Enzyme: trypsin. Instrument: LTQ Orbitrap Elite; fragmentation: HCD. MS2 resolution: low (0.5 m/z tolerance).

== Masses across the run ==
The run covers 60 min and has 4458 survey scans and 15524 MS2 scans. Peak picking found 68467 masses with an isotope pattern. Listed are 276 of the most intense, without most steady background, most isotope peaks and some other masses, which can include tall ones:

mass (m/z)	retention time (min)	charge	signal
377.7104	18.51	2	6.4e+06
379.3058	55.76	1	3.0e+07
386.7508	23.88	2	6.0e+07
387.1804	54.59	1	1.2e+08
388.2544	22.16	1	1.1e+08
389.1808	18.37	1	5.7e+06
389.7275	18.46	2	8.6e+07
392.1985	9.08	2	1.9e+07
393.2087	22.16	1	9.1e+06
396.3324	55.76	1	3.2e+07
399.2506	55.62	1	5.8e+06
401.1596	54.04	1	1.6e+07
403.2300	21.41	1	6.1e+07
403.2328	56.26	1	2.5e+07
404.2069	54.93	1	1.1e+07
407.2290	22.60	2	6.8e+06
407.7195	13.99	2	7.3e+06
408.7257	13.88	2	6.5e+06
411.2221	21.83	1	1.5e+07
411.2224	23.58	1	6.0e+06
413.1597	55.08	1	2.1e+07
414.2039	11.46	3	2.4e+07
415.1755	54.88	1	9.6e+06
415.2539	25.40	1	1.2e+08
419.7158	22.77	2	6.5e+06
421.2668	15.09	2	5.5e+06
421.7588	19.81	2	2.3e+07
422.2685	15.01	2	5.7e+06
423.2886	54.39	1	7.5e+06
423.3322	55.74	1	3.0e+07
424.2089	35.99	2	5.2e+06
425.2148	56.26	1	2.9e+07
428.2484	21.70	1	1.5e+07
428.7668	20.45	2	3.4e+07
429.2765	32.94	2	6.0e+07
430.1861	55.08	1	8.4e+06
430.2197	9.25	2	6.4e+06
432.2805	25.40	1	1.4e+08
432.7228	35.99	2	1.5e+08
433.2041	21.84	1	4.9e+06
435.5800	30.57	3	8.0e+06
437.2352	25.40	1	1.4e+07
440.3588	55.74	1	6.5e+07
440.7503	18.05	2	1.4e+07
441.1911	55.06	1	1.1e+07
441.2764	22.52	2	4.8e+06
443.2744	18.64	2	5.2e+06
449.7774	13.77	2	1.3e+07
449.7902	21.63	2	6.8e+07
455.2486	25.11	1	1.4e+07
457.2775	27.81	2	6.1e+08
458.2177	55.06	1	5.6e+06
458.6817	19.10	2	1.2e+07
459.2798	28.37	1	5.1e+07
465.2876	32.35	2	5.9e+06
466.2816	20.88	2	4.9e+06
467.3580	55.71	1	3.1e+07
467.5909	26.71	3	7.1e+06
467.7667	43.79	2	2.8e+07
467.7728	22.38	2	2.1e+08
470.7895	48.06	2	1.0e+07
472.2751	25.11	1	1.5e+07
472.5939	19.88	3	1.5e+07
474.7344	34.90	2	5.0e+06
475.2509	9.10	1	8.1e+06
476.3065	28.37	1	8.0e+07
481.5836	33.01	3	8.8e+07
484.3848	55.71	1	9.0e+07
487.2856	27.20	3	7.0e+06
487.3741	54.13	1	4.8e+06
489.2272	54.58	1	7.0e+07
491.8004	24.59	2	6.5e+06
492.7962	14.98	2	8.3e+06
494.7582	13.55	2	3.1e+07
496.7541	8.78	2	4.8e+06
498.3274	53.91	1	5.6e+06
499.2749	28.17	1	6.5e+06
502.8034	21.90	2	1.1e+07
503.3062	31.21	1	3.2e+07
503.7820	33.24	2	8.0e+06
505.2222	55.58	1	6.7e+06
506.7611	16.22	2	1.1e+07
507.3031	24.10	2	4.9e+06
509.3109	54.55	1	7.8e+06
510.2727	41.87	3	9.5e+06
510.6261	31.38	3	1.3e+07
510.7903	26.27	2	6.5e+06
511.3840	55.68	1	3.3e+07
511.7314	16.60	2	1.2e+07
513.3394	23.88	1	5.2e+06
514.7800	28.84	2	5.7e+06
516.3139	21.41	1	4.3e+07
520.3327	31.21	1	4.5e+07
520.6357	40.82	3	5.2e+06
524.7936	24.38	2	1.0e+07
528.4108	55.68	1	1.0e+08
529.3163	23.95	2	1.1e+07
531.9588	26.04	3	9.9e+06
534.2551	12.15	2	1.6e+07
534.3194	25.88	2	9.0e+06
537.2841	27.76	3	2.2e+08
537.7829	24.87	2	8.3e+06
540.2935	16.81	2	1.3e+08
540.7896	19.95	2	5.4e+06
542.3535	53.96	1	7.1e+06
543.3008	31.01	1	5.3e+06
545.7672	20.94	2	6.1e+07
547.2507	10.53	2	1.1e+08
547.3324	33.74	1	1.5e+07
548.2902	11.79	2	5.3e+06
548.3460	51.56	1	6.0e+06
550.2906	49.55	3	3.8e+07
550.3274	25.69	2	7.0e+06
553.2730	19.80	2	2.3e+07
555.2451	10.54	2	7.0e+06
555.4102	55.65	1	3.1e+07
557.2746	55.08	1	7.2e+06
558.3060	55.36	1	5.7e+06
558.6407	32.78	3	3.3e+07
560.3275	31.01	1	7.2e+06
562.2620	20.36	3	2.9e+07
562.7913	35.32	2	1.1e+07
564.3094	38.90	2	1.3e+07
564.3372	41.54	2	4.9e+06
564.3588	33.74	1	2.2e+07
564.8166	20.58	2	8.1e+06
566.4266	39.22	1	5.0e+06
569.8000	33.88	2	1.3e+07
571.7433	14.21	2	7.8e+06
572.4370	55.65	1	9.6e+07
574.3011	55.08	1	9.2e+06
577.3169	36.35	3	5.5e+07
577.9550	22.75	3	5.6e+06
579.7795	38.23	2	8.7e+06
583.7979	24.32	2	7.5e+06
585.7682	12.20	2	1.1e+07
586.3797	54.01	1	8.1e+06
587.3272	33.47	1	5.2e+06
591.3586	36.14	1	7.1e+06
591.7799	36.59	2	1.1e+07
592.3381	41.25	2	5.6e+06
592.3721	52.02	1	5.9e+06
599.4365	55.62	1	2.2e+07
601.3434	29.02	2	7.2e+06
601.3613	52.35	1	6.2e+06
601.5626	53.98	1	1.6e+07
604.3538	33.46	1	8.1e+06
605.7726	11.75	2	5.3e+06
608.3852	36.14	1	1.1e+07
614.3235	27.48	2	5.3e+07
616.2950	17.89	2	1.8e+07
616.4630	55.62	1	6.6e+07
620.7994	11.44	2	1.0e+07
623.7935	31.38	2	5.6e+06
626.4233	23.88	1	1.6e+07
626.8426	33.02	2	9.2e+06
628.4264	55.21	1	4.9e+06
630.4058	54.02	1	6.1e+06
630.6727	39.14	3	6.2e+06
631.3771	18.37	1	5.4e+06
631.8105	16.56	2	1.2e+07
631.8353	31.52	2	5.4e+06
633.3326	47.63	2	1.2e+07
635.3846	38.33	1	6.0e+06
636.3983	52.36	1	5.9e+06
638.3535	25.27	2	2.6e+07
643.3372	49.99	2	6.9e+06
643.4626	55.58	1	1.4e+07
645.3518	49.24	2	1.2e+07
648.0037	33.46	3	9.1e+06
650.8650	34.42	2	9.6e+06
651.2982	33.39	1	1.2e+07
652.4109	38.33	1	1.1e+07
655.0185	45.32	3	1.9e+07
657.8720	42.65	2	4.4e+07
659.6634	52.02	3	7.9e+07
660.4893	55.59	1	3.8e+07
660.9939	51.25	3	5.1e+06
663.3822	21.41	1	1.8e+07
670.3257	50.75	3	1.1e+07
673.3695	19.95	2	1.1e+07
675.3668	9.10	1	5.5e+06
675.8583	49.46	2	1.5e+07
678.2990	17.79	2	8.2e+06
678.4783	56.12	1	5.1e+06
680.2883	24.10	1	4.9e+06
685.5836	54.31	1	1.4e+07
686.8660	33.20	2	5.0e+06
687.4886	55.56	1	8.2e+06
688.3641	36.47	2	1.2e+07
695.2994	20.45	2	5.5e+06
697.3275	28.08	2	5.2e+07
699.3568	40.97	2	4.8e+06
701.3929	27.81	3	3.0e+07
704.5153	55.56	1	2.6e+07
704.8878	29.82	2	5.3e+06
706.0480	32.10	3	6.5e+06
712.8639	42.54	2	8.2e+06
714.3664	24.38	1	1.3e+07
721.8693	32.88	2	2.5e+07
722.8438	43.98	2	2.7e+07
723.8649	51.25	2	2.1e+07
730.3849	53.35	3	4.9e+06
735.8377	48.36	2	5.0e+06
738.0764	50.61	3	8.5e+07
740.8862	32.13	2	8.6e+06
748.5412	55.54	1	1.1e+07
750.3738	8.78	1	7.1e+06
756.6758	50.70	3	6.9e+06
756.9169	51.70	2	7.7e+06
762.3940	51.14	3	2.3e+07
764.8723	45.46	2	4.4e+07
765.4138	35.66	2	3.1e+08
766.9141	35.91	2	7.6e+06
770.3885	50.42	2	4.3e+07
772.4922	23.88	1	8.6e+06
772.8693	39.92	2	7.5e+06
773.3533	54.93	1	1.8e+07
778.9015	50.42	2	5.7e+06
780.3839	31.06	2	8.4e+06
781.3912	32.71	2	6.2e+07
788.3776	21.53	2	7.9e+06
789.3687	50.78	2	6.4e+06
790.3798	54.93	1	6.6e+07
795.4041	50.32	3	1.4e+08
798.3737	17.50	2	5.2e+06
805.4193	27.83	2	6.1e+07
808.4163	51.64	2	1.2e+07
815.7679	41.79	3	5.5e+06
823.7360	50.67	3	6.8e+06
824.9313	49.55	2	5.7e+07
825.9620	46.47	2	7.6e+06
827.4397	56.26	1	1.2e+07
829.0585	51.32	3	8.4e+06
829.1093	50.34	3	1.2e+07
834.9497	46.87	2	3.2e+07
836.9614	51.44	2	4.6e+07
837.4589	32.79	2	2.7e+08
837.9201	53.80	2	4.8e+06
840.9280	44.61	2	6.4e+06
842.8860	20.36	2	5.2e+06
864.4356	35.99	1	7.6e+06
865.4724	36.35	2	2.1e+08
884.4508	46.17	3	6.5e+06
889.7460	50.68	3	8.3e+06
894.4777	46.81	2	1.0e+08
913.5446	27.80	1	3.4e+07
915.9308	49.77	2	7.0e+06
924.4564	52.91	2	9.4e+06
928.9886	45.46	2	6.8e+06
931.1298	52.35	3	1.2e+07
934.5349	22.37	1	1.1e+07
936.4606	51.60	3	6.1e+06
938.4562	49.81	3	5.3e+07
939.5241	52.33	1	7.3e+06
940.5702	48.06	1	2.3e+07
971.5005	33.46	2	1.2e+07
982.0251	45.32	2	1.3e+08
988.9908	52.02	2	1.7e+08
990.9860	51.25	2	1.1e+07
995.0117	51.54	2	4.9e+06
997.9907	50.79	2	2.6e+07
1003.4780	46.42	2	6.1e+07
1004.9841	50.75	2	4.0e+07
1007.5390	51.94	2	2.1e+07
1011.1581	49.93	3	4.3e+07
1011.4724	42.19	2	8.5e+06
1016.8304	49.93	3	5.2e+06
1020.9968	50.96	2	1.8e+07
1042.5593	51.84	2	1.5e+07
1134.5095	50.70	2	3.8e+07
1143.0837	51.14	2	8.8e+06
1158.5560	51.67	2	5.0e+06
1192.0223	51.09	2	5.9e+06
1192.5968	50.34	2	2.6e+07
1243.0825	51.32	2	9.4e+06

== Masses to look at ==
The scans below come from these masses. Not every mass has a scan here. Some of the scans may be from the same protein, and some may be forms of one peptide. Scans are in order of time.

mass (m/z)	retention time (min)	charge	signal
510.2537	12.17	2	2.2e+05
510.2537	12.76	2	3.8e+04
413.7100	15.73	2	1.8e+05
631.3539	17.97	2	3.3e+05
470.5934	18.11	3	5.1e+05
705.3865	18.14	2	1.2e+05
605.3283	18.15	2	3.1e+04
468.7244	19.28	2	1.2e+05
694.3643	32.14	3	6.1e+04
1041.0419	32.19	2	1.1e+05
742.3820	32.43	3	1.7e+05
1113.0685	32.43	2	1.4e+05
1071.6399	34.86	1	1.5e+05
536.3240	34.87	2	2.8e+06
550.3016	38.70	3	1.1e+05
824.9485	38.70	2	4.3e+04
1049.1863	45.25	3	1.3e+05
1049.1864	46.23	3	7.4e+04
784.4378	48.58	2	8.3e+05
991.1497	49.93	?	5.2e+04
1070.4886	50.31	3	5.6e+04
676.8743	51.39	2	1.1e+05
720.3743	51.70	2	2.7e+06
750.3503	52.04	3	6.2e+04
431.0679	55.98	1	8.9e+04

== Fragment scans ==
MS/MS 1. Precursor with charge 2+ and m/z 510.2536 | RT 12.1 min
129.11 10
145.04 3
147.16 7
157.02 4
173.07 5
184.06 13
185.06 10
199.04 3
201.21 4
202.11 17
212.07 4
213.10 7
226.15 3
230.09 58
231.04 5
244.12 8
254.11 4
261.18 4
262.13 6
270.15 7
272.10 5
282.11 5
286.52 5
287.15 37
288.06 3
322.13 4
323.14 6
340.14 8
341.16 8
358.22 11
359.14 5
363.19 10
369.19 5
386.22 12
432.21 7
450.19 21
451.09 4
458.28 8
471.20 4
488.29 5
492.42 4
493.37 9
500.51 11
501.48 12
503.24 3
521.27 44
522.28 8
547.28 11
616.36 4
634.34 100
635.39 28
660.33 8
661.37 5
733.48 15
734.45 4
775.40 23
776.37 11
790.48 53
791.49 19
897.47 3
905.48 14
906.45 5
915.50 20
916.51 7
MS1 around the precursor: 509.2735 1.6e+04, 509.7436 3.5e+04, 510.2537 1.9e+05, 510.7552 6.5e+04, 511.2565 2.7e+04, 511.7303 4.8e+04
What it could be: {"NDGVLASTDK": "99%"}
Source protein: cellulase (Ccel_1060, B8I9G0)
Fragment matches:
m/z 147.16: y1+ +K
m/z 262.13: y2+ +D
m/z 363.19: y3+ +T
m/z 450.19: y4+ +S
m/z 521.27: y5+ +A
m/z 261.18: y5++
m/z 634.34: y6+ +L
m/z 733.48: y7+ +V
m/z 790.48: y8+ +G
m/z 905.48: y9+ +D
m/z 230.09: b2+ +ND
m/z 287.15: b3+ +G
m/z 386.22: b4+ +V
m/z 129.11: y1-H2O+
m/z 244.12: y2-H2O+
m/z 432.21: y4-H2O+
m/z 503.24: y5-H2O+
m/z 616.36: y6-H2O+
m/z 212.07: b2-H2O+
m/z 213.10: b2-NH3+
m/z 270.15: b3-NH3+
m/z 369.19: b4-NH3+
m/z 202.11: a2+
m/z 358.22: a4+
m/z 501.48: prec-H2O++
m/z 451.09: y4+ 13C
m/z 522.28: y5+ 13C
m/z 635.39: y6+ 13C
m/z 734.45: y7+ 13C
m/z 791.49: y8+ 13C
m/z 906.45: y9+ 13C

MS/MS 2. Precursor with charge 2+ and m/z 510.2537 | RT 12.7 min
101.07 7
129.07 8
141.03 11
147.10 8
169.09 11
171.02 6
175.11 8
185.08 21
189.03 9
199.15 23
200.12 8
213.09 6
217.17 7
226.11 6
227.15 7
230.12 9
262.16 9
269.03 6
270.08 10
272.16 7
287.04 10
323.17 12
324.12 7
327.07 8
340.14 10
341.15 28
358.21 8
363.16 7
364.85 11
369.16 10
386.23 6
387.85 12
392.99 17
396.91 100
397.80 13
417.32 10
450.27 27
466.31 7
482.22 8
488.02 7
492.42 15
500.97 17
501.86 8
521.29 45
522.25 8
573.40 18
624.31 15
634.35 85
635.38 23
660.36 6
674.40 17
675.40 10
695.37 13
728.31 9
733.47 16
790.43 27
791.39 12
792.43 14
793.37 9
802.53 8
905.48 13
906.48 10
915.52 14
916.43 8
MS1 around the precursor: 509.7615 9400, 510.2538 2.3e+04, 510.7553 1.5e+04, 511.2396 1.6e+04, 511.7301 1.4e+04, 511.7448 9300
The same precursor as scan 1. Recurring here: scan 1's y2+, y3+, y4+, y5+, y6+, y7+, y8+ and y9+.
What it could be: {"NDGVLASTDK": "99%"}
Source protein: cellulase (Ccel_1060, B8I9G0)
Fragment matches:
m/z 147.10: y1+ +K
m/z 262.16: y2+ +D
m/z 363.16: y3+ +T
m/z 450.27: y4+ +S
m/z 521.29: y5+ +A
m/z 634.35: y6+ +L
m/z 733.47: y7+ +V
m/z 790.43: y8+ +G
m/z 905.48: y9+ +D
m/z 230.12: b2+ +ND
m/z 287.04: b3+ +G
m/z 386.23: b4+ +V
m/z 129.07: y1-H2O+
m/z 213.09: b2-NH3+
m/z 269.03: b3-H2O+
m/z 270.08: b3-NH3+
m/z 369.16: b4-NH3+
m/z 482.22: b5-NH3+
m/z 358.21: a4+
m/z 522.25: y5+ 13C
m/z 635.38: y6+ 13C
m/z 791.39: y8+ 13C
m/z 906.48: y9+ 13C

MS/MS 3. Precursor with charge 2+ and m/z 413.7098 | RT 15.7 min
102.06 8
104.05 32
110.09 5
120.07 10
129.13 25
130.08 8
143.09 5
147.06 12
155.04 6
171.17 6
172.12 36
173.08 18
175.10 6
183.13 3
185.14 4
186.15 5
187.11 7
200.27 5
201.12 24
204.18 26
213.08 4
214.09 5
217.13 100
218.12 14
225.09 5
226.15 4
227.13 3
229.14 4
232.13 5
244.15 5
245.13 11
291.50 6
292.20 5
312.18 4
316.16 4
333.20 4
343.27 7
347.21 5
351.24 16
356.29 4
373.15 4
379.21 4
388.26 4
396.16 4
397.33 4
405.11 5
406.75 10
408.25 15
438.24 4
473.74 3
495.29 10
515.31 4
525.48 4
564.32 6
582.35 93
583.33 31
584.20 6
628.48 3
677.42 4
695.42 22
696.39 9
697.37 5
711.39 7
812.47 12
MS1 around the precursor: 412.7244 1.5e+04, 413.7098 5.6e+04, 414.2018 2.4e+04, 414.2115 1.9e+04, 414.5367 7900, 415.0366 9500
What it could be: {"MISSGFGK": "99%"}
Source protein: Pyridinium-3,5-bisthiocarboxylic acid mononucleotide nickel insertion protein (larC, B8I4P2)
Fragment matches:
m/z 147.06: y1+ +K
m/z 204.18: y2+ +G
m/z 351.24: y3+ +F
m/z 408.25: y4+ +G
m/z 495.29: y5+ +S
m/z 582.35: y6+ +S
m/z 695.42: y7+ +I
m/z 245.13: b2+ +MI
m/z 129.13: y1-H2O+
m/z 186.15: y2-H2O+
m/z 187.11: y2-NH3+
m/z 333.20: y3-H2O+
m/z 564.32: y6-H2O+
m/z 677.42: y7-H2O+
m/z 217.13: a2+
m/z 120.07: Imm-F
m/z 583.33: y6+ 13C
m/z 696.39: y7+ 13C

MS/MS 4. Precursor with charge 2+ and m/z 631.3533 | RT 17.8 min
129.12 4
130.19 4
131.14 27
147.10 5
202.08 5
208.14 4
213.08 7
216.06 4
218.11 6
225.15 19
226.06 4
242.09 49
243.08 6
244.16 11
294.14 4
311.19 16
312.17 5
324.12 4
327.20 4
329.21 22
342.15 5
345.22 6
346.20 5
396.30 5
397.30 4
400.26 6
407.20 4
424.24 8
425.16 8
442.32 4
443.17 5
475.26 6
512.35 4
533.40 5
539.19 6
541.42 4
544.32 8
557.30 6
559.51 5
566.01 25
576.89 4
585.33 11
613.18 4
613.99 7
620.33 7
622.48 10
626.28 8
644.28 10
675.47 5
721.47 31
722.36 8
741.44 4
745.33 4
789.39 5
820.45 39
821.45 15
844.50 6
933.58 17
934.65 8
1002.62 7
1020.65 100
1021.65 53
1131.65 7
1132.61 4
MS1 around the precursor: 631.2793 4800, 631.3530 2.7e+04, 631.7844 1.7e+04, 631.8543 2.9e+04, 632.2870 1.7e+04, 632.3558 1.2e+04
What it could be: {"IQSIVTSSTTPK": "99%"}
Source protein: cellulase (Ccel_1060, B8I9G0)
Fragment matches:
m/z 147.10: y1+ +K
m/z 244.16: y2+ +P
m/z 345.22: y3+ +T
m/z 533.40: y5+ +ST
m/z 620.33: y6+ +S
m/z 721.47: y7+ +T
m/z 820.45: y8+ +V
m/z 933.58: y9+ +I
m/z 1020.65: y10+ +S
m/z 242.09: b2+ +IQ
m/z 329.21: b3+ +S
m/z 442.32: b4+ +I
m/z 541.42: b5+ +V
m/z 129.12: y1-H2O+
m/z 327.20: y3-H2O+
m/z 1002.62: y10-H2O+
m/z 1131.65: y11-NH3+
m/z 566.01: y11-H2O++
m/z 225.15: b2-NH3+
m/z 311.19: b3-H2O+
m/z 424.24: b4-H2O+
m/z 425.16: b4-NH3+
m/z 622.48: prec-H2O++
m/z 722.36: y7+ 13C
m/z 821.45: y8+ 13C
m/z 934.65: y9+ 13C
m/z 1021.65: y10+ 13C
m/z 1132.61: y11-NH3+ 13C

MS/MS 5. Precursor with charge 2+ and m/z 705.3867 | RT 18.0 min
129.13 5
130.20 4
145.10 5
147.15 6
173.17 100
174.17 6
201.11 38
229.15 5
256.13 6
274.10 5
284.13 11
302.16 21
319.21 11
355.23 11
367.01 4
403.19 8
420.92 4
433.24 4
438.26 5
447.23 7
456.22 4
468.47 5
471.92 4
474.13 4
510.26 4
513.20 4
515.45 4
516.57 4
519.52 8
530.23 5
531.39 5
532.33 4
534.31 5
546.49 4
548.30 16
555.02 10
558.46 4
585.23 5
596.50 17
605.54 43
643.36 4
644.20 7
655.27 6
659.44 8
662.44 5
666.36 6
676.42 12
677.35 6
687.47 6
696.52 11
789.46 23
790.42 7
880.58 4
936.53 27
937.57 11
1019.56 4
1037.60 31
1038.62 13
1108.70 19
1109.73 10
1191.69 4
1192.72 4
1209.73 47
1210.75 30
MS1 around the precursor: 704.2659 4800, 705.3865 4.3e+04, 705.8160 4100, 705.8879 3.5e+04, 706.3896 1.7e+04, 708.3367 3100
What it could be: {"TVTATFIQTKGDK": "99%"}
Source protein: Endoglucanase (Ccel_2392, B8I5I9)
Fragment matches:
m/z 147.15: y1+ +K
m/z 319.21: y3+ +GD
m/z 447.23: y4+ +K
m/z 548.30: y5+ +T
m/z 676.42: y6+ +Q
m/z 789.46: y7+ +I
m/z 936.53: y8+ +F
m/z 1037.60: y9+ +T
m/z 519.52: y9++
m/z 1108.70: y10+ +A
m/z 555.02: y10++
m/z 1209.73: y11+ +T
m/z 605.54: y11++
m/z 201.11: b2+ +TV
m/z 302.16: b3+ +T
m/z 129.13: y1-H2O+
m/z 530.23: y5-H2O+
m/z 659.44: y6-NH3+
m/z 1019.56: y9-H2O+
m/z 1191.69: y11-H2O+
m/z 596.50: y11-H2O++
m/z 284.13: b3-H2O+
m/z 355.23: b4-H2O+
m/z 456.22: b5-H2O+
m/z 173.17: a2+
m/z 696.52: prec-H2O++
m/z 677.35: y6+ 13C
m/z 790.42: y7+ 13C
m/z 937.57: y8+ 13C
m/z 1038.62: y9+ 13C
m/z 1109.73: y10+ 13C
m/z 1210.75: y11+ 13C

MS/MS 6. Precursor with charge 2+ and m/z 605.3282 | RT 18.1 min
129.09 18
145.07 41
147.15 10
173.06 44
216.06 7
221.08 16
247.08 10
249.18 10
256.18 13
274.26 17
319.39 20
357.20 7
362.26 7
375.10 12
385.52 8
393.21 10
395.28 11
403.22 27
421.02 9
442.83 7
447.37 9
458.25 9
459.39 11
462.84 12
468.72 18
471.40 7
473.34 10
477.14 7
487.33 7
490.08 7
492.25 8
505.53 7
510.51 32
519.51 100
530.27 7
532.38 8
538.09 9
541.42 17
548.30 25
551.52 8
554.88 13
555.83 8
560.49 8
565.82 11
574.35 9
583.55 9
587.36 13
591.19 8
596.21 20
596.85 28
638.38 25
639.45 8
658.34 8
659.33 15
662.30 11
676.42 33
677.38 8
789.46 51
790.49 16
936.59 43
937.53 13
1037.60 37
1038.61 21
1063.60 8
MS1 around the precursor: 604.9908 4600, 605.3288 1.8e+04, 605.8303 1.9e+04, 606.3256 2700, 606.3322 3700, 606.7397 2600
Against scan 5, the neutral mass is about 200.12 Da lighter. The two peak together, so the shorter may have broken off the longer in the ion source. Shared peaks include scan 5's y4+, y5+, y6+, y7+, y8+, y9+, y9++ and y10++.
What it could be: {"TATFIQTKGDK": "99%"}
Source protein: Endoglucanase (Ccel_2392, B8I5I9)
Fragment matches:
m/z 147.15: y1+ +K
m/z 447.37: y4+ +KGD
m/z 548.30: y5+ +T
m/z 676.42: y6+ +Q
m/z 789.46: y7+ +I
m/z 395.28: y7++
m/z 936.59: y8+ +F
m/z 468.72: y8++
m/z 1037.60: y9+ +T
m/z 519.51: y9++
m/z 554.88: y10++ +A
m/z 173.06: b2+ +TA
m/z 274.26: b3+ +T
m/z 662.30: b6+ +FIQ
m/z 1063.60: b10+
m/z 532.38: b10++
m/z 129.09: y1-H2O+
m/z 530.27: y5-H2O+
m/z 658.34: y6-H2O+
m/z 659.33: y6-NH3+
m/z 510.51: y9-H2O++
m/z 256.18: b3-H2O+
m/z 403.22: b4-H2O+
m/z 145.07: a2+
m/z 393.21: a4+
m/z 596.21: prec-H2O++
m/z 677.38: y6+ 13C
m/z 790.49: y7+ 13C
m/z 937.53: y8+ 13C
m/z 1038.61: y9+ 13C

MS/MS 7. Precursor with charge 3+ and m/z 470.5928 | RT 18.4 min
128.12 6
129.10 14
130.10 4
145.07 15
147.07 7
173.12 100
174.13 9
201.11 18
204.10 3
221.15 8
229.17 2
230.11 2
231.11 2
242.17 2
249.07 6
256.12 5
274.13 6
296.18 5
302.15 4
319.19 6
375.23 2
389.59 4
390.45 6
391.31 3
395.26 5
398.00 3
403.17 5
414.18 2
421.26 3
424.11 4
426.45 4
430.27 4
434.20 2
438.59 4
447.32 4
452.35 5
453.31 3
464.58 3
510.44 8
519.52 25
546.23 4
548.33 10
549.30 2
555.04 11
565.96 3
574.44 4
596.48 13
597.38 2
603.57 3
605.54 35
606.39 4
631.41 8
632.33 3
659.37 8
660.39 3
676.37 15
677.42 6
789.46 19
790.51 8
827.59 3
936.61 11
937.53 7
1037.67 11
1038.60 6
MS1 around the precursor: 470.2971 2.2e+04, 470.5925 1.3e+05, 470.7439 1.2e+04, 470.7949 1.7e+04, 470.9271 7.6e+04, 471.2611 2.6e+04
The same neutral mass as scan 5, in a different charge state and at about the same time. Recurring here: scan 5's y5+, y6+, y7+, y8+, y9+, y9++, y10++ and y11++.
What it could be: {"TVTATFIQTKGDK": "99%"}
Source protein: Endoglucanase (Ccel_2392, B8I5I9)
Fragment matches:
m/z 147.07: y1+ +K
m/z 319.19: y3+ +GD
m/z 447.32: y4+ +K
m/z 548.33: y5+ +T
m/z 676.37: y6+ +Q
m/z 789.46: y7+ +I
m/z 395.26: y7++
m/z 936.61: y8+ +F
m/z 1037.67: y9+ +T
m/z 519.52: y9++
m/z 555.04: y10++ +A
m/z 605.54: y11++ +T
m/z 201.11: b2+ +TV
m/z 129.10: y1-H2O+
m/z 430.27: y4-NH3+
m/z 659.37: y6-NH3+
m/z 596.48: y11-H2O++
m/z 173.12: a2+
m/z 549.30: y5+ 13C
m/z 660.39: y6-NH3+ 13C
m/z 677.42: y6+ 13C
m/z 790.51: y7+ 13C
m/z 937.53: y8+ 13C
m/z 1038.60: y9+ 13C

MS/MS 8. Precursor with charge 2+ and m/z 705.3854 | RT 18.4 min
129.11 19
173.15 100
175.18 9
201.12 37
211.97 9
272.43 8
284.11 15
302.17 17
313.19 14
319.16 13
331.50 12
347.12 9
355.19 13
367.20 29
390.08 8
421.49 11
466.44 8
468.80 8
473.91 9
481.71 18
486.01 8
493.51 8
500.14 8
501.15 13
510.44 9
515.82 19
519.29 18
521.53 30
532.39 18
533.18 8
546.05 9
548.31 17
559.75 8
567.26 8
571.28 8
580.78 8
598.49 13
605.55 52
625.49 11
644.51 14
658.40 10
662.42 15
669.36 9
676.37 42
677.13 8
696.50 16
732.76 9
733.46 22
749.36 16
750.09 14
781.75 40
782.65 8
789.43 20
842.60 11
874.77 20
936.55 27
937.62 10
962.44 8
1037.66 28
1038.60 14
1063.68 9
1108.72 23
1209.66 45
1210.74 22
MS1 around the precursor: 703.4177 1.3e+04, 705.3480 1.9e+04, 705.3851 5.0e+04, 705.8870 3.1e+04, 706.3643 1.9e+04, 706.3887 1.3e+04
The same neutral mass as scan 7, in a different charge state and at about the same time. Shared peaks include scan 7's y3+, y5+, y6+, y7+, y8+, y9+, y9++ and y11++.
What it could be: {"TVTATFIQTKGDK": "99%"}
Source protein: Endoglucanase (Ccel_2392, B8I5I9)
Fragment matches:
m/z 319.16: y3+ +GDK
m/z 548.31: y5+ +TK
m/z 676.37: y6+ +Q
m/z 789.43: y7+ +I
m/z 936.55: y8+ +F
m/z 468.80: y8++
m/z 1037.66: y9+ +T
m/z 519.29: y9++
m/z 1108.72: y10+ +A
m/z 1209.66: y11+ +T
m/z 605.55: y11++
m/z 201.12: b2+ +TV
m/z 302.17: b3+ +T
m/z 129.11: y1-H2O+
m/z 658.40: y6-H2O+
m/z 284.11: b3-H2O+
m/z 355.19: b4-H2O+
m/z 173.15: a2+
m/z 696.50: prec-H2O++
m/z 937.62: y8+ 13C
m/z 1038.60: y9+ 13C
m/z 1210.74: y11+ 13C

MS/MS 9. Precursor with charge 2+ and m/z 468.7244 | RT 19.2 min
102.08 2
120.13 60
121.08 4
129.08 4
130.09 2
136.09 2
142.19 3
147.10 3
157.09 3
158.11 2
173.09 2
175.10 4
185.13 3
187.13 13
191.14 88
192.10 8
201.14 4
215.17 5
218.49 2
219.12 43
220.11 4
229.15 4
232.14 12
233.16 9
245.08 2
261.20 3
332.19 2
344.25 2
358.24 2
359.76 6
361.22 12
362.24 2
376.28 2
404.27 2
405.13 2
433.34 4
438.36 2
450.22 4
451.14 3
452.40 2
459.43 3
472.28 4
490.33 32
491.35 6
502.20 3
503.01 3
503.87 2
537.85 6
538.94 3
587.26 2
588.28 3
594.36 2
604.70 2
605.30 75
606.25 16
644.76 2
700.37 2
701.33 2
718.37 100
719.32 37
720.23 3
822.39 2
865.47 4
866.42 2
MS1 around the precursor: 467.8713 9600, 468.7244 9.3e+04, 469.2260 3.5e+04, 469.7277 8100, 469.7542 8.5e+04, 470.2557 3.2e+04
What it could be: {"AFLDEEGR": "99%"}
Source protein: Endoglucanase (Ccel_2392, B8I5I9)
Fragment matches:
m/z 175.10: y1+ +R
m/z 232.14: y2+ +G
m/z 361.22: y3+ +E
m/z 490.33: y4+ +E
m/z 605.30: y5+ +D
m/z 718.37: y6+ +L
m/z 359.76: y6++
m/z 865.47: y7+ +F
m/z 219.12: b2+ +AF
m/z 332.19: b3+ +L
m/z 157.09: y1-H2O+
m/z 215.17: y2-NH3+
m/z 344.25: y3-NH3+
m/z 472.28: y4-H2O+
m/z 587.26: y5-H2O+
m/z 588.28: y5-NH3+
m/z 700.37: y6-H2O+
m/z 201.14: b2-H2O+
m/z 191.14: a2+
m/z 120.13: Imm-F
m/z 362.24: y3+ 13C
m/z 491.35: y4+ 13C
m/z 606.25: y5+ 13C
m/z 719.32: y6+ 13C
m/z 866.42: y7+ 13C

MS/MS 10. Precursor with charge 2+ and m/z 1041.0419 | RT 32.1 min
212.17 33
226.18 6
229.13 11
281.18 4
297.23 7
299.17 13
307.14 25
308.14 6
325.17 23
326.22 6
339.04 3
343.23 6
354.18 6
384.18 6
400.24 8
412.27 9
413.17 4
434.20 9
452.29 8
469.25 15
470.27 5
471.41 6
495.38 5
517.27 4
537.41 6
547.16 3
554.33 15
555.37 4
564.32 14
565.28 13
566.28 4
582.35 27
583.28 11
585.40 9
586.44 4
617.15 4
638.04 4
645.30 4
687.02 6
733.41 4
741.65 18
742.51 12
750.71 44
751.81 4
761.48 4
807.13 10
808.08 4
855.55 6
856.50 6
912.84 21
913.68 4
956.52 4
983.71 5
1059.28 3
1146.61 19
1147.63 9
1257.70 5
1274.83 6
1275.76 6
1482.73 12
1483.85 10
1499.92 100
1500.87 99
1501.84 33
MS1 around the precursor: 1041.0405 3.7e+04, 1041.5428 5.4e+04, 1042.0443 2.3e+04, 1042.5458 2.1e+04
What it could be: {"GISPNIPQQYQNGVNAGPVK": "99%"}
Source protein: cellulase (Ccel_1060, B8I9G0)
Fragment matches:
m/z 343.23: y3+ +PVK
m/z 400.24: y4+ +G
m/z 471.41: y5+ +A
m/z 585.40: y6+ +N
m/z 855.55: y9+ +NGV
m/z 1146.61: y11+ +YQ
m/z 638.04: y12++ +Q
m/z 1499.92: y14+ +PQ
m/z 750.71: y14++
m/z 807.13: y15++ +I
m/z 912.84: y17++ +PN
m/z 469.25: b5+
m/z 582.35: b6+ +I
m/z 229.13: y2-NH3+
m/z 325.17: y3-H2O+
m/z 1257.70: y12-NH3+
m/z 1482.73: y14-NH3+
m/z 452.29: b5-NH3+
m/z 564.32: b6-H2O+
m/z 554.33: a6+
m/z 470.27: b5+ 13C
m/z 583.28: b6+ 13C
m/z 586.44: y6+ 13C
m/z 1147.63: y11+ 13C
m/z 1483.85: y14-NH3+ 13C
m/z 1500.87: y14+ 13C

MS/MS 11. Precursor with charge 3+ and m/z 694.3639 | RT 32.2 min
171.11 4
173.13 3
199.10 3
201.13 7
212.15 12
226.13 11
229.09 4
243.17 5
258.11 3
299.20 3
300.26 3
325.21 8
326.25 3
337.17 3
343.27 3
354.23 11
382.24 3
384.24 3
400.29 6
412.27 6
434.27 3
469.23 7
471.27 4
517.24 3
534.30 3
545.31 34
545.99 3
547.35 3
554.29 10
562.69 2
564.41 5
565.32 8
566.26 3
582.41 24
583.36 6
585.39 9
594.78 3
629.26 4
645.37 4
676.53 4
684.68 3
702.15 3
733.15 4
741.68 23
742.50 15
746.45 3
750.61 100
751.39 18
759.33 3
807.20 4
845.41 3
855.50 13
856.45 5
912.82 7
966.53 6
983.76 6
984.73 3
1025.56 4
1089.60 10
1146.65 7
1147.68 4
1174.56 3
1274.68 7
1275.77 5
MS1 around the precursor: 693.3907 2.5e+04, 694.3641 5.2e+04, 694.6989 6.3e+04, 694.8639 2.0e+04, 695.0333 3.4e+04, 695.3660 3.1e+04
The same neutral mass as scan 10, in a different charge state and at about the same time. The peaks in common include scan 10's y3+, y4+, y5+, y6+, y9+, y11+, y14++ and y15++.
What it could be: {"GISPNIPQQYQNGVNAGPVK": "99%"}
Source protein: cellulase (Ccel_1060, B8I9G0)
Fragment matches:
m/z 343.27: y3+ +PVK
m/z 400.29: y4+ +G
m/z 471.27: y5+ +A
m/z 585.39: y6+ +N
m/z 855.50: y9+ +NGV
m/z 1146.65: y11+ +YQ
m/z 1274.68: y12+ +Q
m/z 702.15: y13++ +Q
m/z 750.61: y14++ +P
m/z 807.20: y15++ +I
m/z 171.11: b2+ +GI
m/z 258.11: b3+ +S
m/z 469.23: b5+ +PN
m/z 582.41: b6+ +I
m/z 966.53: y10-NH3+
m/z 564.41: b6-H2O+
m/z 565.32: b6-NH3+
m/z 554.29: a6+
m/z 566.26: b6-NH3+ 13C
m/z 583.36: b6+ 13C
m/z 856.45: y9+ 13C
m/z 1147.68: y11+ 13C
m/z 1275.77: y12+ 13C

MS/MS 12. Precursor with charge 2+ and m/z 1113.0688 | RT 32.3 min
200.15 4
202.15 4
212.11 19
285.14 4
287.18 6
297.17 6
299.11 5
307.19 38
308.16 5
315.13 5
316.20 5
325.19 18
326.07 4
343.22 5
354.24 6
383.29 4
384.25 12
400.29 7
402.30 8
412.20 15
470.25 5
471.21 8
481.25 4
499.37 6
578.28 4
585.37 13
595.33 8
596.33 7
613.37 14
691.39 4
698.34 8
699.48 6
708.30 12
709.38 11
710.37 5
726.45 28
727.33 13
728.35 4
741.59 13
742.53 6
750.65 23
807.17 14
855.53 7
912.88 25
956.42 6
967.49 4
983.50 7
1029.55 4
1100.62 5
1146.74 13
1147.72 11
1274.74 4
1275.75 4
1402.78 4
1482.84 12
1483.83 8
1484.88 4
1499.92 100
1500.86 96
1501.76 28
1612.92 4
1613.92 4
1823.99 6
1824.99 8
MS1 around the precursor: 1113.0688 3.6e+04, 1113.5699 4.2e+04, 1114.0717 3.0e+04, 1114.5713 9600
Compared with scan 11, this peptide measures about 144.05 Da heavier. Recurring here: scan 11's y3+, y4+, y9+, y11+, y12+, y14++ and y15++. Shifted by that mass: scan 11's b2+ to 315.13 (b4+ here), b3+ to 402.30 (b5+ here), b5+ to 613.37 (b7+ here), b6+ to 726.45 (b8+ here).
What it could be: {"SGGISPNIPQQYQNGVNAGPVK": "99%"}
Source protein: cellulase (Ccel_1060, B8I9G0)
Fragment matches:
m/z 343.22: y3+ +PVK
m/z 400.29: y4+ +G
m/z 741.59: y8+
m/z 855.53: y9+ +N
m/z 983.50: y10+ +Q
m/z 1146.74: y11+ +Y
m/z 1274.74: y12+ +Q
m/z 1402.78: y13+ +Q
m/z 1499.92: y14+ +P
m/z 750.65: y14++
m/z 807.17: y15++ +I
m/z 1823.99: y17+ +PN
m/z 912.88: y17++
m/z 956.42: y18++ +S
m/z 202.15: b3+ +SGG
m/z 315.13: b4+ +I
m/z 402.30: b5+ +S
m/z 499.37: b6+ +P
m/z 613.37: b7+ +N
m/z 726.45: b8+ +I
m/z 325.19: y3-H2O+
m/z 383.29: y4-NH3+
m/z 1482.84: y14-NH3+
m/z 297.17: b4-H2O+
m/z 384.25: b5-H2O+
m/z 481.25: b6-H2O+
m/z 595.33: b7-H2O+
m/z 708.30: b8-H2O+
m/z 287.18: a4+
m/z 698.34: a8+
m/z 585.37: y6+ or a7+
m/z 727.33: b8+ 13C
m/z 742.53: y8+ 13C
m/z 1147.72: y11+ 13C
m/z 1275.75: y12+ 13C
m/z 1483.83: y14-NH3+ 13C
m/z 1500.86: y14+ 13C

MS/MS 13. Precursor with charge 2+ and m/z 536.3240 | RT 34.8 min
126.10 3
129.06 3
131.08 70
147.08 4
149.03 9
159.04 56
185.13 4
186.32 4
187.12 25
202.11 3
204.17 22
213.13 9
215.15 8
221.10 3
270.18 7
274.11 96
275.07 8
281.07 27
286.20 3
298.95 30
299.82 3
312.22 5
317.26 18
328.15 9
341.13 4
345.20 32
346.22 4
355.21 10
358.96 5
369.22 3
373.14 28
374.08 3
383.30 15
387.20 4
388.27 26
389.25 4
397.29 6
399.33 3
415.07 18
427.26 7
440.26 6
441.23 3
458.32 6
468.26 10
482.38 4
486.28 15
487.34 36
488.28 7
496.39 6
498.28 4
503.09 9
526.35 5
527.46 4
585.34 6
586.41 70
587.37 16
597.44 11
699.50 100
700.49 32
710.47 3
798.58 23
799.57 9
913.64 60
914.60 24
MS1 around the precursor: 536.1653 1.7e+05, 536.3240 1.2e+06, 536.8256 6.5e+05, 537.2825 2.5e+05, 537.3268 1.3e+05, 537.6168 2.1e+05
What it could be: {"SADVLVVAIGK": "99%"}
Source protein: Bifunctional protein FolD (folD, B8I761)
Fragment matches:
m/z 147.08: y1+ +K
m/z 204.17: y2+ +G
m/z 317.26: y3+ +I
m/z 388.27: y4+ +A
m/z 487.34: y5+ +V
m/z 586.41: y6+ +V
m/z 699.50: y7+ +L
m/z 798.58: y8+ +V
m/z 913.64: y9+ +D
m/z 159.04: b2+ +SA
m/z 274.11: b3+ +D
m/z 373.14: b4+ +V
m/z 486.28: b5+ +L
m/z 585.34: b6+ +V
m/z 129.06: y1-H2O+
m/z 187.12: y2-NH3+
m/z 355.21: b4-H2O+
m/z 468.26: b5-H2O+
m/z 131.08: a2+
m/z 345.20: a4+
m/z 458.32: a5+
m/z 374.08: b4+ 13C
m/z 389.25: y4+ 13C
m/z 488.28: y5+ 13C
m/z 587.37: y6+ 13C
m/z 700.49: y7+ 13C
m/z 799.57: y8+ 13C
m/z 914.60: y9+ 13C

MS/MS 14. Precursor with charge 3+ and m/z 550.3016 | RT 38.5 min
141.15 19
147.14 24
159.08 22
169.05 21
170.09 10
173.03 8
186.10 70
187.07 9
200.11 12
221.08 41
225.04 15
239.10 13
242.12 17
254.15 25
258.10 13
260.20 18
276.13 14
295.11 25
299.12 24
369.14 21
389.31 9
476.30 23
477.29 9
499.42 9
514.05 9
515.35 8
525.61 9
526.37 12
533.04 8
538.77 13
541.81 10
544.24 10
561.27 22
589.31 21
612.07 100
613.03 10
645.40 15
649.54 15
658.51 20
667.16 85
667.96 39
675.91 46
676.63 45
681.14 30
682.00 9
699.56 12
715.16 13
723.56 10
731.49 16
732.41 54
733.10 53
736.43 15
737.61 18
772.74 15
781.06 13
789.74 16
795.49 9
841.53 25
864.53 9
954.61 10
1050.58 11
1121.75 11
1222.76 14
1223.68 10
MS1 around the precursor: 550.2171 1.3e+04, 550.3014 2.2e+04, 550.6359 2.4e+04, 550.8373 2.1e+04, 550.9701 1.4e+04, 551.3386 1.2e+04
What it could be: {"ANIQTAADKFISIEK": "99%"}
Source protein: Endoglucanase (Ccel_2392, B8I5I9)
Fragment matches:
m/z 147.14: y1+ +K
m/z 276.13: y2+ +E
m/z 389.31: y3+ +I
m/z 476.30: y4+ +S
m/z 589.31: y5+ +I
m/z 736.43: y6+ +F
m/z 864.53: y7+ +K
m/z 1050.58: y9+ +AD
m/z 1121.75: y10+ +A
m/z 561.27: y10++
m/z 1222.76: y11+ +T
m/z 612.07: y11++
m/z 675.91: y12++ +Q
m/z 732.41: y13++ +I
m/z 789.74: y14++ +N
m/z 186.10: b2+ +AN
m/z 299.12: b3+ +I
m/z 258.10: y2-H2O+
m/z 723.56: y13-H2O++
m/z 169.05: b2-NH3+
m/z 477.29: y4+ 13C
m/z 1223.68: y11+ 13C

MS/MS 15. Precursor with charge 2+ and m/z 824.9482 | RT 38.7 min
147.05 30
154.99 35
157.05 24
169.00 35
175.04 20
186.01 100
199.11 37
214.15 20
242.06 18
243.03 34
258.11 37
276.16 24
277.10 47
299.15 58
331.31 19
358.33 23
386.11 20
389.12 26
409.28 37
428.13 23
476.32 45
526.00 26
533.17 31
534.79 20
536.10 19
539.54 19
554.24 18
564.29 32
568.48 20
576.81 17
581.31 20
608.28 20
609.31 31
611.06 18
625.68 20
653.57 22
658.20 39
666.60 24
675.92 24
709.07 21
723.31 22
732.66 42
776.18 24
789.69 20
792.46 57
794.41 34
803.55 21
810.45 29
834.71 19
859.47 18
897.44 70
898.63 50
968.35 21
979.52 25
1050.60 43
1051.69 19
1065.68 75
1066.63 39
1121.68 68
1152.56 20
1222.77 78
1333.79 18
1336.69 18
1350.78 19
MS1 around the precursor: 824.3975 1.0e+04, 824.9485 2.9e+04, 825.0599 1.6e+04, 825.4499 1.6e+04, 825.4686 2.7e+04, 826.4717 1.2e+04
The same neutral mass as scan 14, in a different charge state and at about the same time. Recurring here: that scan's y3+, y4+, y9+, y10+, y11+, y12++, y13++ and y14++.
What it could be: {"ANIQTAADKFISIEK": "99%"}
Source protein: Endoglucanase (Ccel_2392, B8I5I9)
Fragment matches:
m/z 147.05: y1+ +K
m/z 276.16: y2+ +E
m/z 389.12: y3+ +I
m/z 476.32: y4+ +S
m/z 979.52: y8+
m/z 1050.60: y9+ +A
m/z 526.00: y9++
m/z 1121.68: y10+ +A
m/z 1222.77: y11+ +T
m/z 1350.78: y12+ +Q
m/z 675.92: y12++
m/z 732.66: y13++ +I
m/z 789.69: y14++ +N
m/z 186.01: b2+ +AN
m/z 299.15: b3+ +I
m/z 258.11: y2-H2O+
m/z 1333.79: y12-NH3+
m/z 169.00: b2-NH3+
m/z 409.28: b4-H2O+
m/z 581.31: b6-H2O+
m/z 1051.69: y9+ 13C

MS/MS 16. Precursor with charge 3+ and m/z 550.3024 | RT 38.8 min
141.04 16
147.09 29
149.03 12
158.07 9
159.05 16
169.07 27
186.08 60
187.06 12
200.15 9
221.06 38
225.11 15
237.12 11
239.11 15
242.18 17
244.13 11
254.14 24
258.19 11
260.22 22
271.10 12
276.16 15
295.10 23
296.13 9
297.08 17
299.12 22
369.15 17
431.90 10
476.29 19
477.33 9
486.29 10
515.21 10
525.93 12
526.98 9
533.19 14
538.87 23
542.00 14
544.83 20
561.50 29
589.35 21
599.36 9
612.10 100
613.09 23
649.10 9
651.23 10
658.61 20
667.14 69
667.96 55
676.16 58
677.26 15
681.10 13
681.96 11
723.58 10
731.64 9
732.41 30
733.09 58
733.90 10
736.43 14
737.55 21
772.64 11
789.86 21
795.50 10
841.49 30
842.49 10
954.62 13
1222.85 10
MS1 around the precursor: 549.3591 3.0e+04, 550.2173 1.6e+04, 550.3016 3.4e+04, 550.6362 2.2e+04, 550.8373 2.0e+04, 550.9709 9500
The same precursor as scan 14 and at about the same time. Shared peaks include scan 14's y2+, y4+, y5+, y6+, y10++, y11++, y12++ and y13++.
What it could be: {"ANIQTAADKFISIEK": "99%"}
Source protein: Endoglucanase (Ccel_2392, B8I5I9)
Fragment matches:
m/z 147.09: y1+ +K
m/z 276.16: y2+ +E
m/z 476.29: y4+ +SI
m/z 589.35: y5+ +I
m/z 736.43: y6+ +F
m/z 525.93: y9++ +ADK
m/z 561.50: y10++ +A
m/z 612.10: y11++ +T
m/z 676.16: y12++ +Q
m/z 732.41: y13++ +I
m/z 186.08: b2+ +AN
m/z 299.12: b3+ +I
m/z 599.36: b6+ +QTA
m/z 258.19: y2-H2O+
m/z 723.58: y13-H2O++
m/z 169.07: b2-NH3+
m/z 158.07: a2+
m/z 271.10: a3+

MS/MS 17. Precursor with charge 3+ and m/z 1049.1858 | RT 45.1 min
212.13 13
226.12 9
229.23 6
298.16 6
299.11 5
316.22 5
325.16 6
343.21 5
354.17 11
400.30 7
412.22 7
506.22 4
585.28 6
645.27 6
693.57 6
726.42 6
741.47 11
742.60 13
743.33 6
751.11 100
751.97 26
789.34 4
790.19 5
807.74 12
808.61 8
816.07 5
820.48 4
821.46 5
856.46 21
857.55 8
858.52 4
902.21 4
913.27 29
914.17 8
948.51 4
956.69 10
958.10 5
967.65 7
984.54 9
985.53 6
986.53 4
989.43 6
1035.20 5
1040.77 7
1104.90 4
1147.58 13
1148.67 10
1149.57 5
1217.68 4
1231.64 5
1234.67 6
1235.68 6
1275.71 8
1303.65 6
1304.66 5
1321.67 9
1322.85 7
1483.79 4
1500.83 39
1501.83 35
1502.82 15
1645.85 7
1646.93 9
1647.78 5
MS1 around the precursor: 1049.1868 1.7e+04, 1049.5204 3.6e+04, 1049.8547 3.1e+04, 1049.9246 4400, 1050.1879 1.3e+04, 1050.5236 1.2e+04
Compared with scan 12, this peptide measures about 920.41 Da heavier. The peaks in common include that scan's y3+, y4+, y8+, y14++, y17++ and y18++.
What it could be: {"DLSVSGTM(ox)LSGGISPNIPQQYQN(deam)GVNAGPVK": "90%"}
Source protein: cellulase (Ccel_1060, B8I9G0)
Fragment matches:
m/z 343.21: y3+ +PVK
m/z 400.30: y4+ +G
m/z 585.28: y6+ +NA
m/z 741.47: y8+ +GV
m/z 856.46: y9+ +N(deam)
m/z 984.54: y10+ +Q
m/z 1147.58: y11+ +Y
m/z 1275.71: y12+ +Q
m/z 1500.83: y14+ +PQ
m/z 751.11: y14++
m/z 807.74: y15++ +I
m/z 913.27: y17++ +PN
m/z 956.69: y18++ +S
m/z 316.22: b3+ +DLS
m/z 1234.67: b13+
m/z 1321.67: b14+ +S
m/z 1645.85: b17+ +PNI
m/z 1231.64: b24++
m/z 325.16: y3-H2O+
m/z 1483.79: y14-NH3+
m/z 212.13: b2-NH3+
m/z 298.16: b3-H2O+
m/z 789.34: b8-H2O+
m/z 989.43: b10-H2O+
m/z 1303.65: b14-H2O+
m/z 857.55: y9+ 13C
m/z 985.53: y10+ 13C
m/z 1148.67: y11+ 13C
m/z 1235.68: b13+ 13C
m/z 1304.66: b14-H2O+ 13C
m/z 1501.83: y14+ 13C
m/z 1646.93: b17+ 13C

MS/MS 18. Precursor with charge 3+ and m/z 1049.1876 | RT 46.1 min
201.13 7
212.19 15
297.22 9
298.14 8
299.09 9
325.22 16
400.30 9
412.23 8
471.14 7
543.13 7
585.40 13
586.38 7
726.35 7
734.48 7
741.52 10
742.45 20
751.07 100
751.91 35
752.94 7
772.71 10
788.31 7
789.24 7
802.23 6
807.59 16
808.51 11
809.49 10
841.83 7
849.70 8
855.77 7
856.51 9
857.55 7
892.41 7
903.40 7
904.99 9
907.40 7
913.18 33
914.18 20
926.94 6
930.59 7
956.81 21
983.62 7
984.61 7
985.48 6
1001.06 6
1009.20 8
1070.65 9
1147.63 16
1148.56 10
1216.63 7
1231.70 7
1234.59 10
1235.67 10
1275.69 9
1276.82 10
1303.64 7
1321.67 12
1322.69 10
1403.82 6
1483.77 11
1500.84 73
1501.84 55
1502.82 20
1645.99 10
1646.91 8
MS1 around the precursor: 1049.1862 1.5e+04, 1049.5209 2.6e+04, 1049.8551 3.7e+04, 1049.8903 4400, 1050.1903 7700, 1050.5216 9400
Same precursor as scan 17. The peaks in common include scan 17's y10+, y11+, y12+, y14+, y14++, y15++, y17++ and y18++.
What it could be: {"DLSVSGTM(ox)LSGGISPNIPQQYQN(deam)GVNAGPVK": "65%", "DLSVSGTM(ox)LSGGISPNIPQQYQNGVN(deam)AGPVK": "15%", "DLSVSGTM(ox)LSGGISPNIPQQYQ(deam)NGVNAGPVK": "5%", "anything else": "15%"}
Source protein: cellulase (Ccel_1060, B8I9G0)
Fragment matches (top candidate):
m/z 400.30: y4+
m/z 585.40: y6+ +NA
m/z 741.52: y8+ +GV
m/z 856.51: y9+ +N(deam)
m/z 984.61: y10+ +Q
m/z 1147.63: y11+ +Y
m/z 1275.69: y12+ +Q
m/z 1403.82: y13+ +Q
m/z 1500.84: y14+ +P
m/z 751.07: y14++
m/z 807.59: y15++ +I
m/z 913.18: y17++ +PN
m/z 956.81: y18++ +S
m/z 1234.59: b13+
m/z 1321.67: b14+ +S
m/z 1645.99: b17+ +PNI
m/z 1231.70: b24++
m/z 325.22: y3-H2O+
m/z 1483.77: y14-NH3+
m/z 212.19: b2-NH3+
m/z 1216.63: b13-H2O+
m/z 1303.64: b14-H2O+
m/z 926.94: b19-H2O++
m/z 1148.56: y11+ 13C
m/z 1235.67: b13+ 13C
m/z 1276.82: y12+ 13C
m/z 1501.84: y14+ 13C
m/z 1646.91: b17+ 13C

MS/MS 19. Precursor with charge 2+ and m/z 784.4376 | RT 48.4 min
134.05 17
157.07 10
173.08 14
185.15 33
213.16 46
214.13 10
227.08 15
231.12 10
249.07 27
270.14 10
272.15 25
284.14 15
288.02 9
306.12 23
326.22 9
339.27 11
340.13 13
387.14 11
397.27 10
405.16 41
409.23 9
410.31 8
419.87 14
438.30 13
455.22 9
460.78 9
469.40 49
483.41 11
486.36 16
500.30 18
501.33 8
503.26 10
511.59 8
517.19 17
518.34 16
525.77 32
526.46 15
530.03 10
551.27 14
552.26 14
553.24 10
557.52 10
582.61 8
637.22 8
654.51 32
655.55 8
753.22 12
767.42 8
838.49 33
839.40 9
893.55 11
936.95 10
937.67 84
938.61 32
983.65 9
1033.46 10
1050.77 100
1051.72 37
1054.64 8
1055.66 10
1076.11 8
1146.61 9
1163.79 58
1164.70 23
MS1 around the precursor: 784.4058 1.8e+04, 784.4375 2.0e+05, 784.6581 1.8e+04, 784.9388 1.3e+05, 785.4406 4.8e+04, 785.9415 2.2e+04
What it could be: {"SKGINPGLAVIIVGDD": "99%"}
Source protein: Bifunctional protein FolD (folD, B8I761)
Fragment matches:
m/z 134.05: y1+ +D
m/z 249.07: y2+ +D
m/z 306.12: y3+ +G
m/z 405.16: y4+ +V
m/z 500.30: b5+
m/z 654.51: b7+ +PG
m/z 767.42: b8+ +L
m/z 838.49: b9+ +A
m/z 419.87: b9++
m/z 937.67: b10+ +V
m/z 469.40: b10++
m/z 1050.77: b11+ +I
m/z 1163.79: b12+ +I
m/z 231.12: y2-H2O+
m/z 387.14: y4-H2O+
m/z 655.55: b7+ 13C
m/z 839.40: b9+ 13C
m/z 938.61: b10+ 13C
m/z 1051.72: b11+ 13C
m/z 1164.70: b12+ 13C

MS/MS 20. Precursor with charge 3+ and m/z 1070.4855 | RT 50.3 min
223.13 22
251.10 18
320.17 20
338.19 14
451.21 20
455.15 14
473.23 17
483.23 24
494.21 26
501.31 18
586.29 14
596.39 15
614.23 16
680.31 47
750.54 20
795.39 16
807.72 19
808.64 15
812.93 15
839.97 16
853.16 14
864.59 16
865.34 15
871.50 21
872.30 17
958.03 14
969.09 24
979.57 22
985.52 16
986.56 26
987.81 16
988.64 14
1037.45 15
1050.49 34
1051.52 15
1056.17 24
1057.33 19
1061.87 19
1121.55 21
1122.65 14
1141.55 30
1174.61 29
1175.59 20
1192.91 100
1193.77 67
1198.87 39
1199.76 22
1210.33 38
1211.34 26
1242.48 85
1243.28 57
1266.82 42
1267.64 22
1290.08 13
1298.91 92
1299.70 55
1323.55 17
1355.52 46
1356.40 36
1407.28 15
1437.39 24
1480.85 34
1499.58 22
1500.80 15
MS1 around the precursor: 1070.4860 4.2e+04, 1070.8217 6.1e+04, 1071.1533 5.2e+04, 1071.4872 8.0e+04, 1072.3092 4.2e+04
What it could be: {"YSSYILSDGIHPTM(ox)EGSYAAADAIWAEM(ox)K": "98%"}
Source protein: cellulase (Ccel_1060, B8I9G0)
Fragment matches:
m/z 494.21: y4+
m/z 680.31: y5+ +W
m/z 864.59: y7+ +AI
m/z 979.57: y8+ +D
m/z 1050.49: y9+ +A
m/z 1121.55: y10+ +A
m/z 1192.91: y11+ +A
m/z 1499.58: y14+ +GSY
m/z 750.54: y14++
m/z 987.81: y18++
m/z 1056.17: y19++ +H
m/z 1198.87: y22++ +DGI
m/z 1242.48: y23++ +S
m/z 1298.91: y24++ +L
m/z 251.10: b2+ +YS
m/z 338.19: b3+ +S
m/z 501.31: b4+ +Y
m/z 614.23: b5+ +I
m/z 986.56: b9+
m/z 1174.61: y11-H2O+
m/z 320.17: b3-H2O+
m/z 483.23: b4-H2O+
m/z 223.13: a2+
m/z 473.23: a4+
m/z 586.29: a5+
m/z 1355.52: y12+ or y25++
m/z 1051.52: y9+ 13C
m/z 1122.65: y10+ 13C
m/z 1175.59: y11-H2O+ 13C
m/z 1193.77: y11+ 13C

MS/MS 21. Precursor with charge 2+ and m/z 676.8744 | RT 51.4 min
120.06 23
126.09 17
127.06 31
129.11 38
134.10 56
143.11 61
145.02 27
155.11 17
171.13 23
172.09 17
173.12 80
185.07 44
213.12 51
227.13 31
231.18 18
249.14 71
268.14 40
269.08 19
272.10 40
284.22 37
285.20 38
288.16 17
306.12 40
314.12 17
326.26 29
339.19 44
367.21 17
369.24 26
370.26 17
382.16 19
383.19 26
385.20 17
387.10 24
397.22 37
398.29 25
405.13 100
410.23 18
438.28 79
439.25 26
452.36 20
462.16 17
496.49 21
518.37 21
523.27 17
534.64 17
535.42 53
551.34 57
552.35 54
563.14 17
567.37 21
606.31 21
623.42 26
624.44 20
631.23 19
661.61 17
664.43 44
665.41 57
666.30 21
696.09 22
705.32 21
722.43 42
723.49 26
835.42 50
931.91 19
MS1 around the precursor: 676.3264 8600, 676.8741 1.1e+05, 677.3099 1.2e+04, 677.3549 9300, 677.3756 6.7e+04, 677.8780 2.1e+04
Relative to scan 19, the neutral mass is about 215.13 Da lighter. Recurring here: scan 19's y1+, y2+, y3+ and y4+. Moved by the same mass: scan 19's b5+ to 285.20 (b3+ here), b7+ to 439.25 (b5+ here), b9+ to 623.42 (b7+ here), b10+ to 722.43 (b8+ here), b11+ to 835.42 (b9+ here).
What it could be: {"GINPGLAVIIVGDD": "99%"}
Source protein: Bifunctional protein FolD (folD, B8I761)
Fragment matches:
m/z 134.10: y1+ +D
m/z 249.14: y2+ +D
m/z 306.12: y3+ +G
m/z 405.13: y4+ +V
m/z 518.37: y5+ +I
m/z 631.23: y6+ +I
m/z 171.13: b2+ +GI
m/z 285.20: b3+ +N
m/z 382.16: b4+ +P
m/z 439.25: b5+ +G
m/z 623.42: b7+ +LA
m/z 722.43: b8+ +V
m/z 835.42: b9+ +I
m/z 268.14: b3-NH3+
m/z 606.31: b7-NH3+
m/z 143.11: a2+

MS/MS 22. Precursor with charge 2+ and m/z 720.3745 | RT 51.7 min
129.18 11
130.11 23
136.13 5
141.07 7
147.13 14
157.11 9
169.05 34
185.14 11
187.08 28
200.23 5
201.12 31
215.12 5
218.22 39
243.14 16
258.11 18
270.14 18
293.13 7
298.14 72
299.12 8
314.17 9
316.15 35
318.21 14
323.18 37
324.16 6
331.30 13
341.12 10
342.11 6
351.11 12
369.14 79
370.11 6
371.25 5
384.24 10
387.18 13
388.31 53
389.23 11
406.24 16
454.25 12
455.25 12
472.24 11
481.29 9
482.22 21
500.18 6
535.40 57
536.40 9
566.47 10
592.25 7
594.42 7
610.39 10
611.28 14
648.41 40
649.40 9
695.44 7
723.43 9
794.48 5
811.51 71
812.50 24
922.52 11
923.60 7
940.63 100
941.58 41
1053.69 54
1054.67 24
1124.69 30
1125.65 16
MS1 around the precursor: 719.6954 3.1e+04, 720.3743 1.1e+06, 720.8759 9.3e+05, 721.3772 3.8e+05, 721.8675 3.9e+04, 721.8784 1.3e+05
What it could be: {"EGEALEYLFGIAK": "99%"}
Source protein: UspA domain protein (Ccel_2423, B8I5L7)
Fragment matches:
m/z 147.13: y1+ +K
m/z 218.22: y2+ +A
m/z 331.30: y3+ +I
m/z 388.31: y4+ +G
m/z 535.40: y5+ +F
m/z 648.41: y6+ +L
m/z 811.51: y7+ +Y
m/z 406.24: y7++
m/z 940.63: y8+ +E
m/z 1053.69: y9+ +L
m/z 1124.69: y10+ +A
m/z 187.08: b2+ +EG
m/z 316.15: b3+ +E
m/z 387.18: b4+ +A
m/z 500.18: b5+ +L
m/z 129.18: y1-H2O+
m/z 130.11: y1-NH3+
m/z 200.23: y2-H2O+
m/z 314.17: y3-NH3+
m/z 794.48: y7-NH3+
m/z 922.52: y8-H2O+
m/z 169.05: b2-H2O+
m/z 298.14: b3-H2O+
m/z 369.14: b4-H2O+
m/z 482.22: b5-H2O+
m/z 611.28: b6-H2O+
m/z 472.24: a5+
m/z 136.13: Imm-Y
m/z 370.11: b4-H2O+ 13C
m/z 389.23: y4+ 13C
m/z 536.40: y5+ 13C
m/z 649.40: y6+ 13C
m/z 812.50: y7+ 13C
m/z 941.58: y8+ 13C
m/z 1054.67: y9+ 13C
m/z 1125.65: y10+ 13C

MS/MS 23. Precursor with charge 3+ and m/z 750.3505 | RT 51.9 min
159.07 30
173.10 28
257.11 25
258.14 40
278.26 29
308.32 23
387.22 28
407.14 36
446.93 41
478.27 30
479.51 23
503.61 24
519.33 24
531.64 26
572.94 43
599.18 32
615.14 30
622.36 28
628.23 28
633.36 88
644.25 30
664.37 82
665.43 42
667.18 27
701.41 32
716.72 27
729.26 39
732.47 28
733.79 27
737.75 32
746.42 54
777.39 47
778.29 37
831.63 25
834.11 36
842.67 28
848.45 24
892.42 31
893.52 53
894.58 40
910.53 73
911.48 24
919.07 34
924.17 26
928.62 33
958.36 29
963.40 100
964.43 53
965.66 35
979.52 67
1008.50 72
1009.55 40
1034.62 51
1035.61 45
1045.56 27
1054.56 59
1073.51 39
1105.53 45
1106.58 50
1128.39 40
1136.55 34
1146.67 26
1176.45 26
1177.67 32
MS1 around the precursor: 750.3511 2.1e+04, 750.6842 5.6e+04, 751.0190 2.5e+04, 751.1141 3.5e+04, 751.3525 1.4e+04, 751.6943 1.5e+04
What it could be: {"GIHPTMEGSYAAADAIWAEMK": "99%"}
Source protein: cellulase (Ccel_1060, B8I9G0)
Fragment matches:
m/z 278.26: y2+ +MK
m/z 407.14: y3+ +E
m/z 478.27: y4+ +A
m/z 664.37: y5+ +W
m/z 777.39: y6+ +I
m/z 848.45: y7+ +A
m/z 963.40: y8+ +D
m/z 1034.62: y9+ +A
m/z 1105.53: y10+ +A
m/z 308.32: b3+ +GIH
m/z 910.53: b9+
m/z 1073.51: b10+ +Y
m/z 572.94: b11++ +A
m/z 644.25: b13++ +AA
m/z 701.41: b14++ +D
m/z 387.22: b4-H2O+
m/z 892.42: b9-H2O+
m/z 159.07: Imm-W
m/z 665.43: y5+ 13C
m/z 911.48: b9+ 13C
m/z 964.43: y8+ 13C

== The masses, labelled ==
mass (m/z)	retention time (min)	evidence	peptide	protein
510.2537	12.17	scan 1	NDGVLASTDK	cellulase (B8I9G0)
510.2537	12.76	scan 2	NDGVLASTDK	cellulase (B8I9G0)
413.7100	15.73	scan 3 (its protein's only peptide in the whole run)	MISSGFGK	larC (rests on one peptide)
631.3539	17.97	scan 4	IQSIVTSSTTPK	cellulase (B8I9G0)
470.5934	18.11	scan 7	TVTATFIQTKGDK	Endoglucanase (B8I5I9)
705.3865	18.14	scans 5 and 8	TVTATFIQTKGDK	Endoglucanase (B8I5I9)
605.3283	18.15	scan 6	TATFIQTKGDK	Endoglucanase (B8I5I9)
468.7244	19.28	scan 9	AFLDEEGR	Endoglucanase (B8I5I9)
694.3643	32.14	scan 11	GISPNIPQQYQNGVNAGPVK	cellulase (B8I9G0)
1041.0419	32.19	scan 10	GISPNIPQQYQNGVNAGPVK	cellulase (B8I9G0)
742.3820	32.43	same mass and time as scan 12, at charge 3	SGGISPNIPQQYQNGVNAGPVK	cellulase (B8I9G0)
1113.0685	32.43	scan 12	SGGISPNIPQQYQNGVNAGPVK	cellulase (B8I9G0)
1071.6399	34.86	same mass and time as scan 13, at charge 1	SADVLVVAIGK	folD
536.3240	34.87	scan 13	SADVLVVAIGK	folD
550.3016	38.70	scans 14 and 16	ANIQTAADKFISIEK	Endoglucanase (B8I5I9)
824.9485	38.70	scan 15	ANIQTAADKFISIEK	Endoglucanase (B8I5I9)
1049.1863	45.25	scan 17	DLSVSGTM(ox)LSGGISPNIPQQYQN(deam)GVNAGPVK	cellulase (B8I9G0)
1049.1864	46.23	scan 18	DLSVSGTM(ox)LSGGISPNIPQQYQN(deam)GVNAGPVK (site uncertain)	cellulase (B8I9G0)
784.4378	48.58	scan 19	SKGINPGLAVIIVGDD	folD
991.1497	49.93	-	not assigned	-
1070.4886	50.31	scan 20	YSSYILSDGIHPTM(ox)EGSYAAADAIWAEM(ox)K	cellulase (B8I9G0)
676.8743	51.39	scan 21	GINPGLAVIIVGDD	folD
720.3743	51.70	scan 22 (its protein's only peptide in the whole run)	EGEALEYLFGIAK	UspA domain protein (B8I5L7) (rests on one peptide)
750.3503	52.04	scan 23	GIHPTMEGSYAAADAIWAEMK	cellulase (B8I9G0)
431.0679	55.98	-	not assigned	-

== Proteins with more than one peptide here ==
- Scans 1, 2, 4, 10, 11, 12, 17, 18, 20 and 23: 7 peptides of cellulase (Ccel_1060, B8I9G0). These scans cover residues 59-68, 71-101, 166-177 and 191-219 of its 295 residues.
- Scans 5, 6, 7, 8, 9, 14, 15 and 16: 4 peptides of Endoglucanase (Ccel_2392, B8I5I9). These scans cover residues 151-163, 627-641 and 802-809 of its 874 residues.
- Scans 13, 19 and 21: 3 peptides of Bifunctional protein FolD (folD, B8I761). These scans cover residues 28-43 and 201-211 of its 284 residues.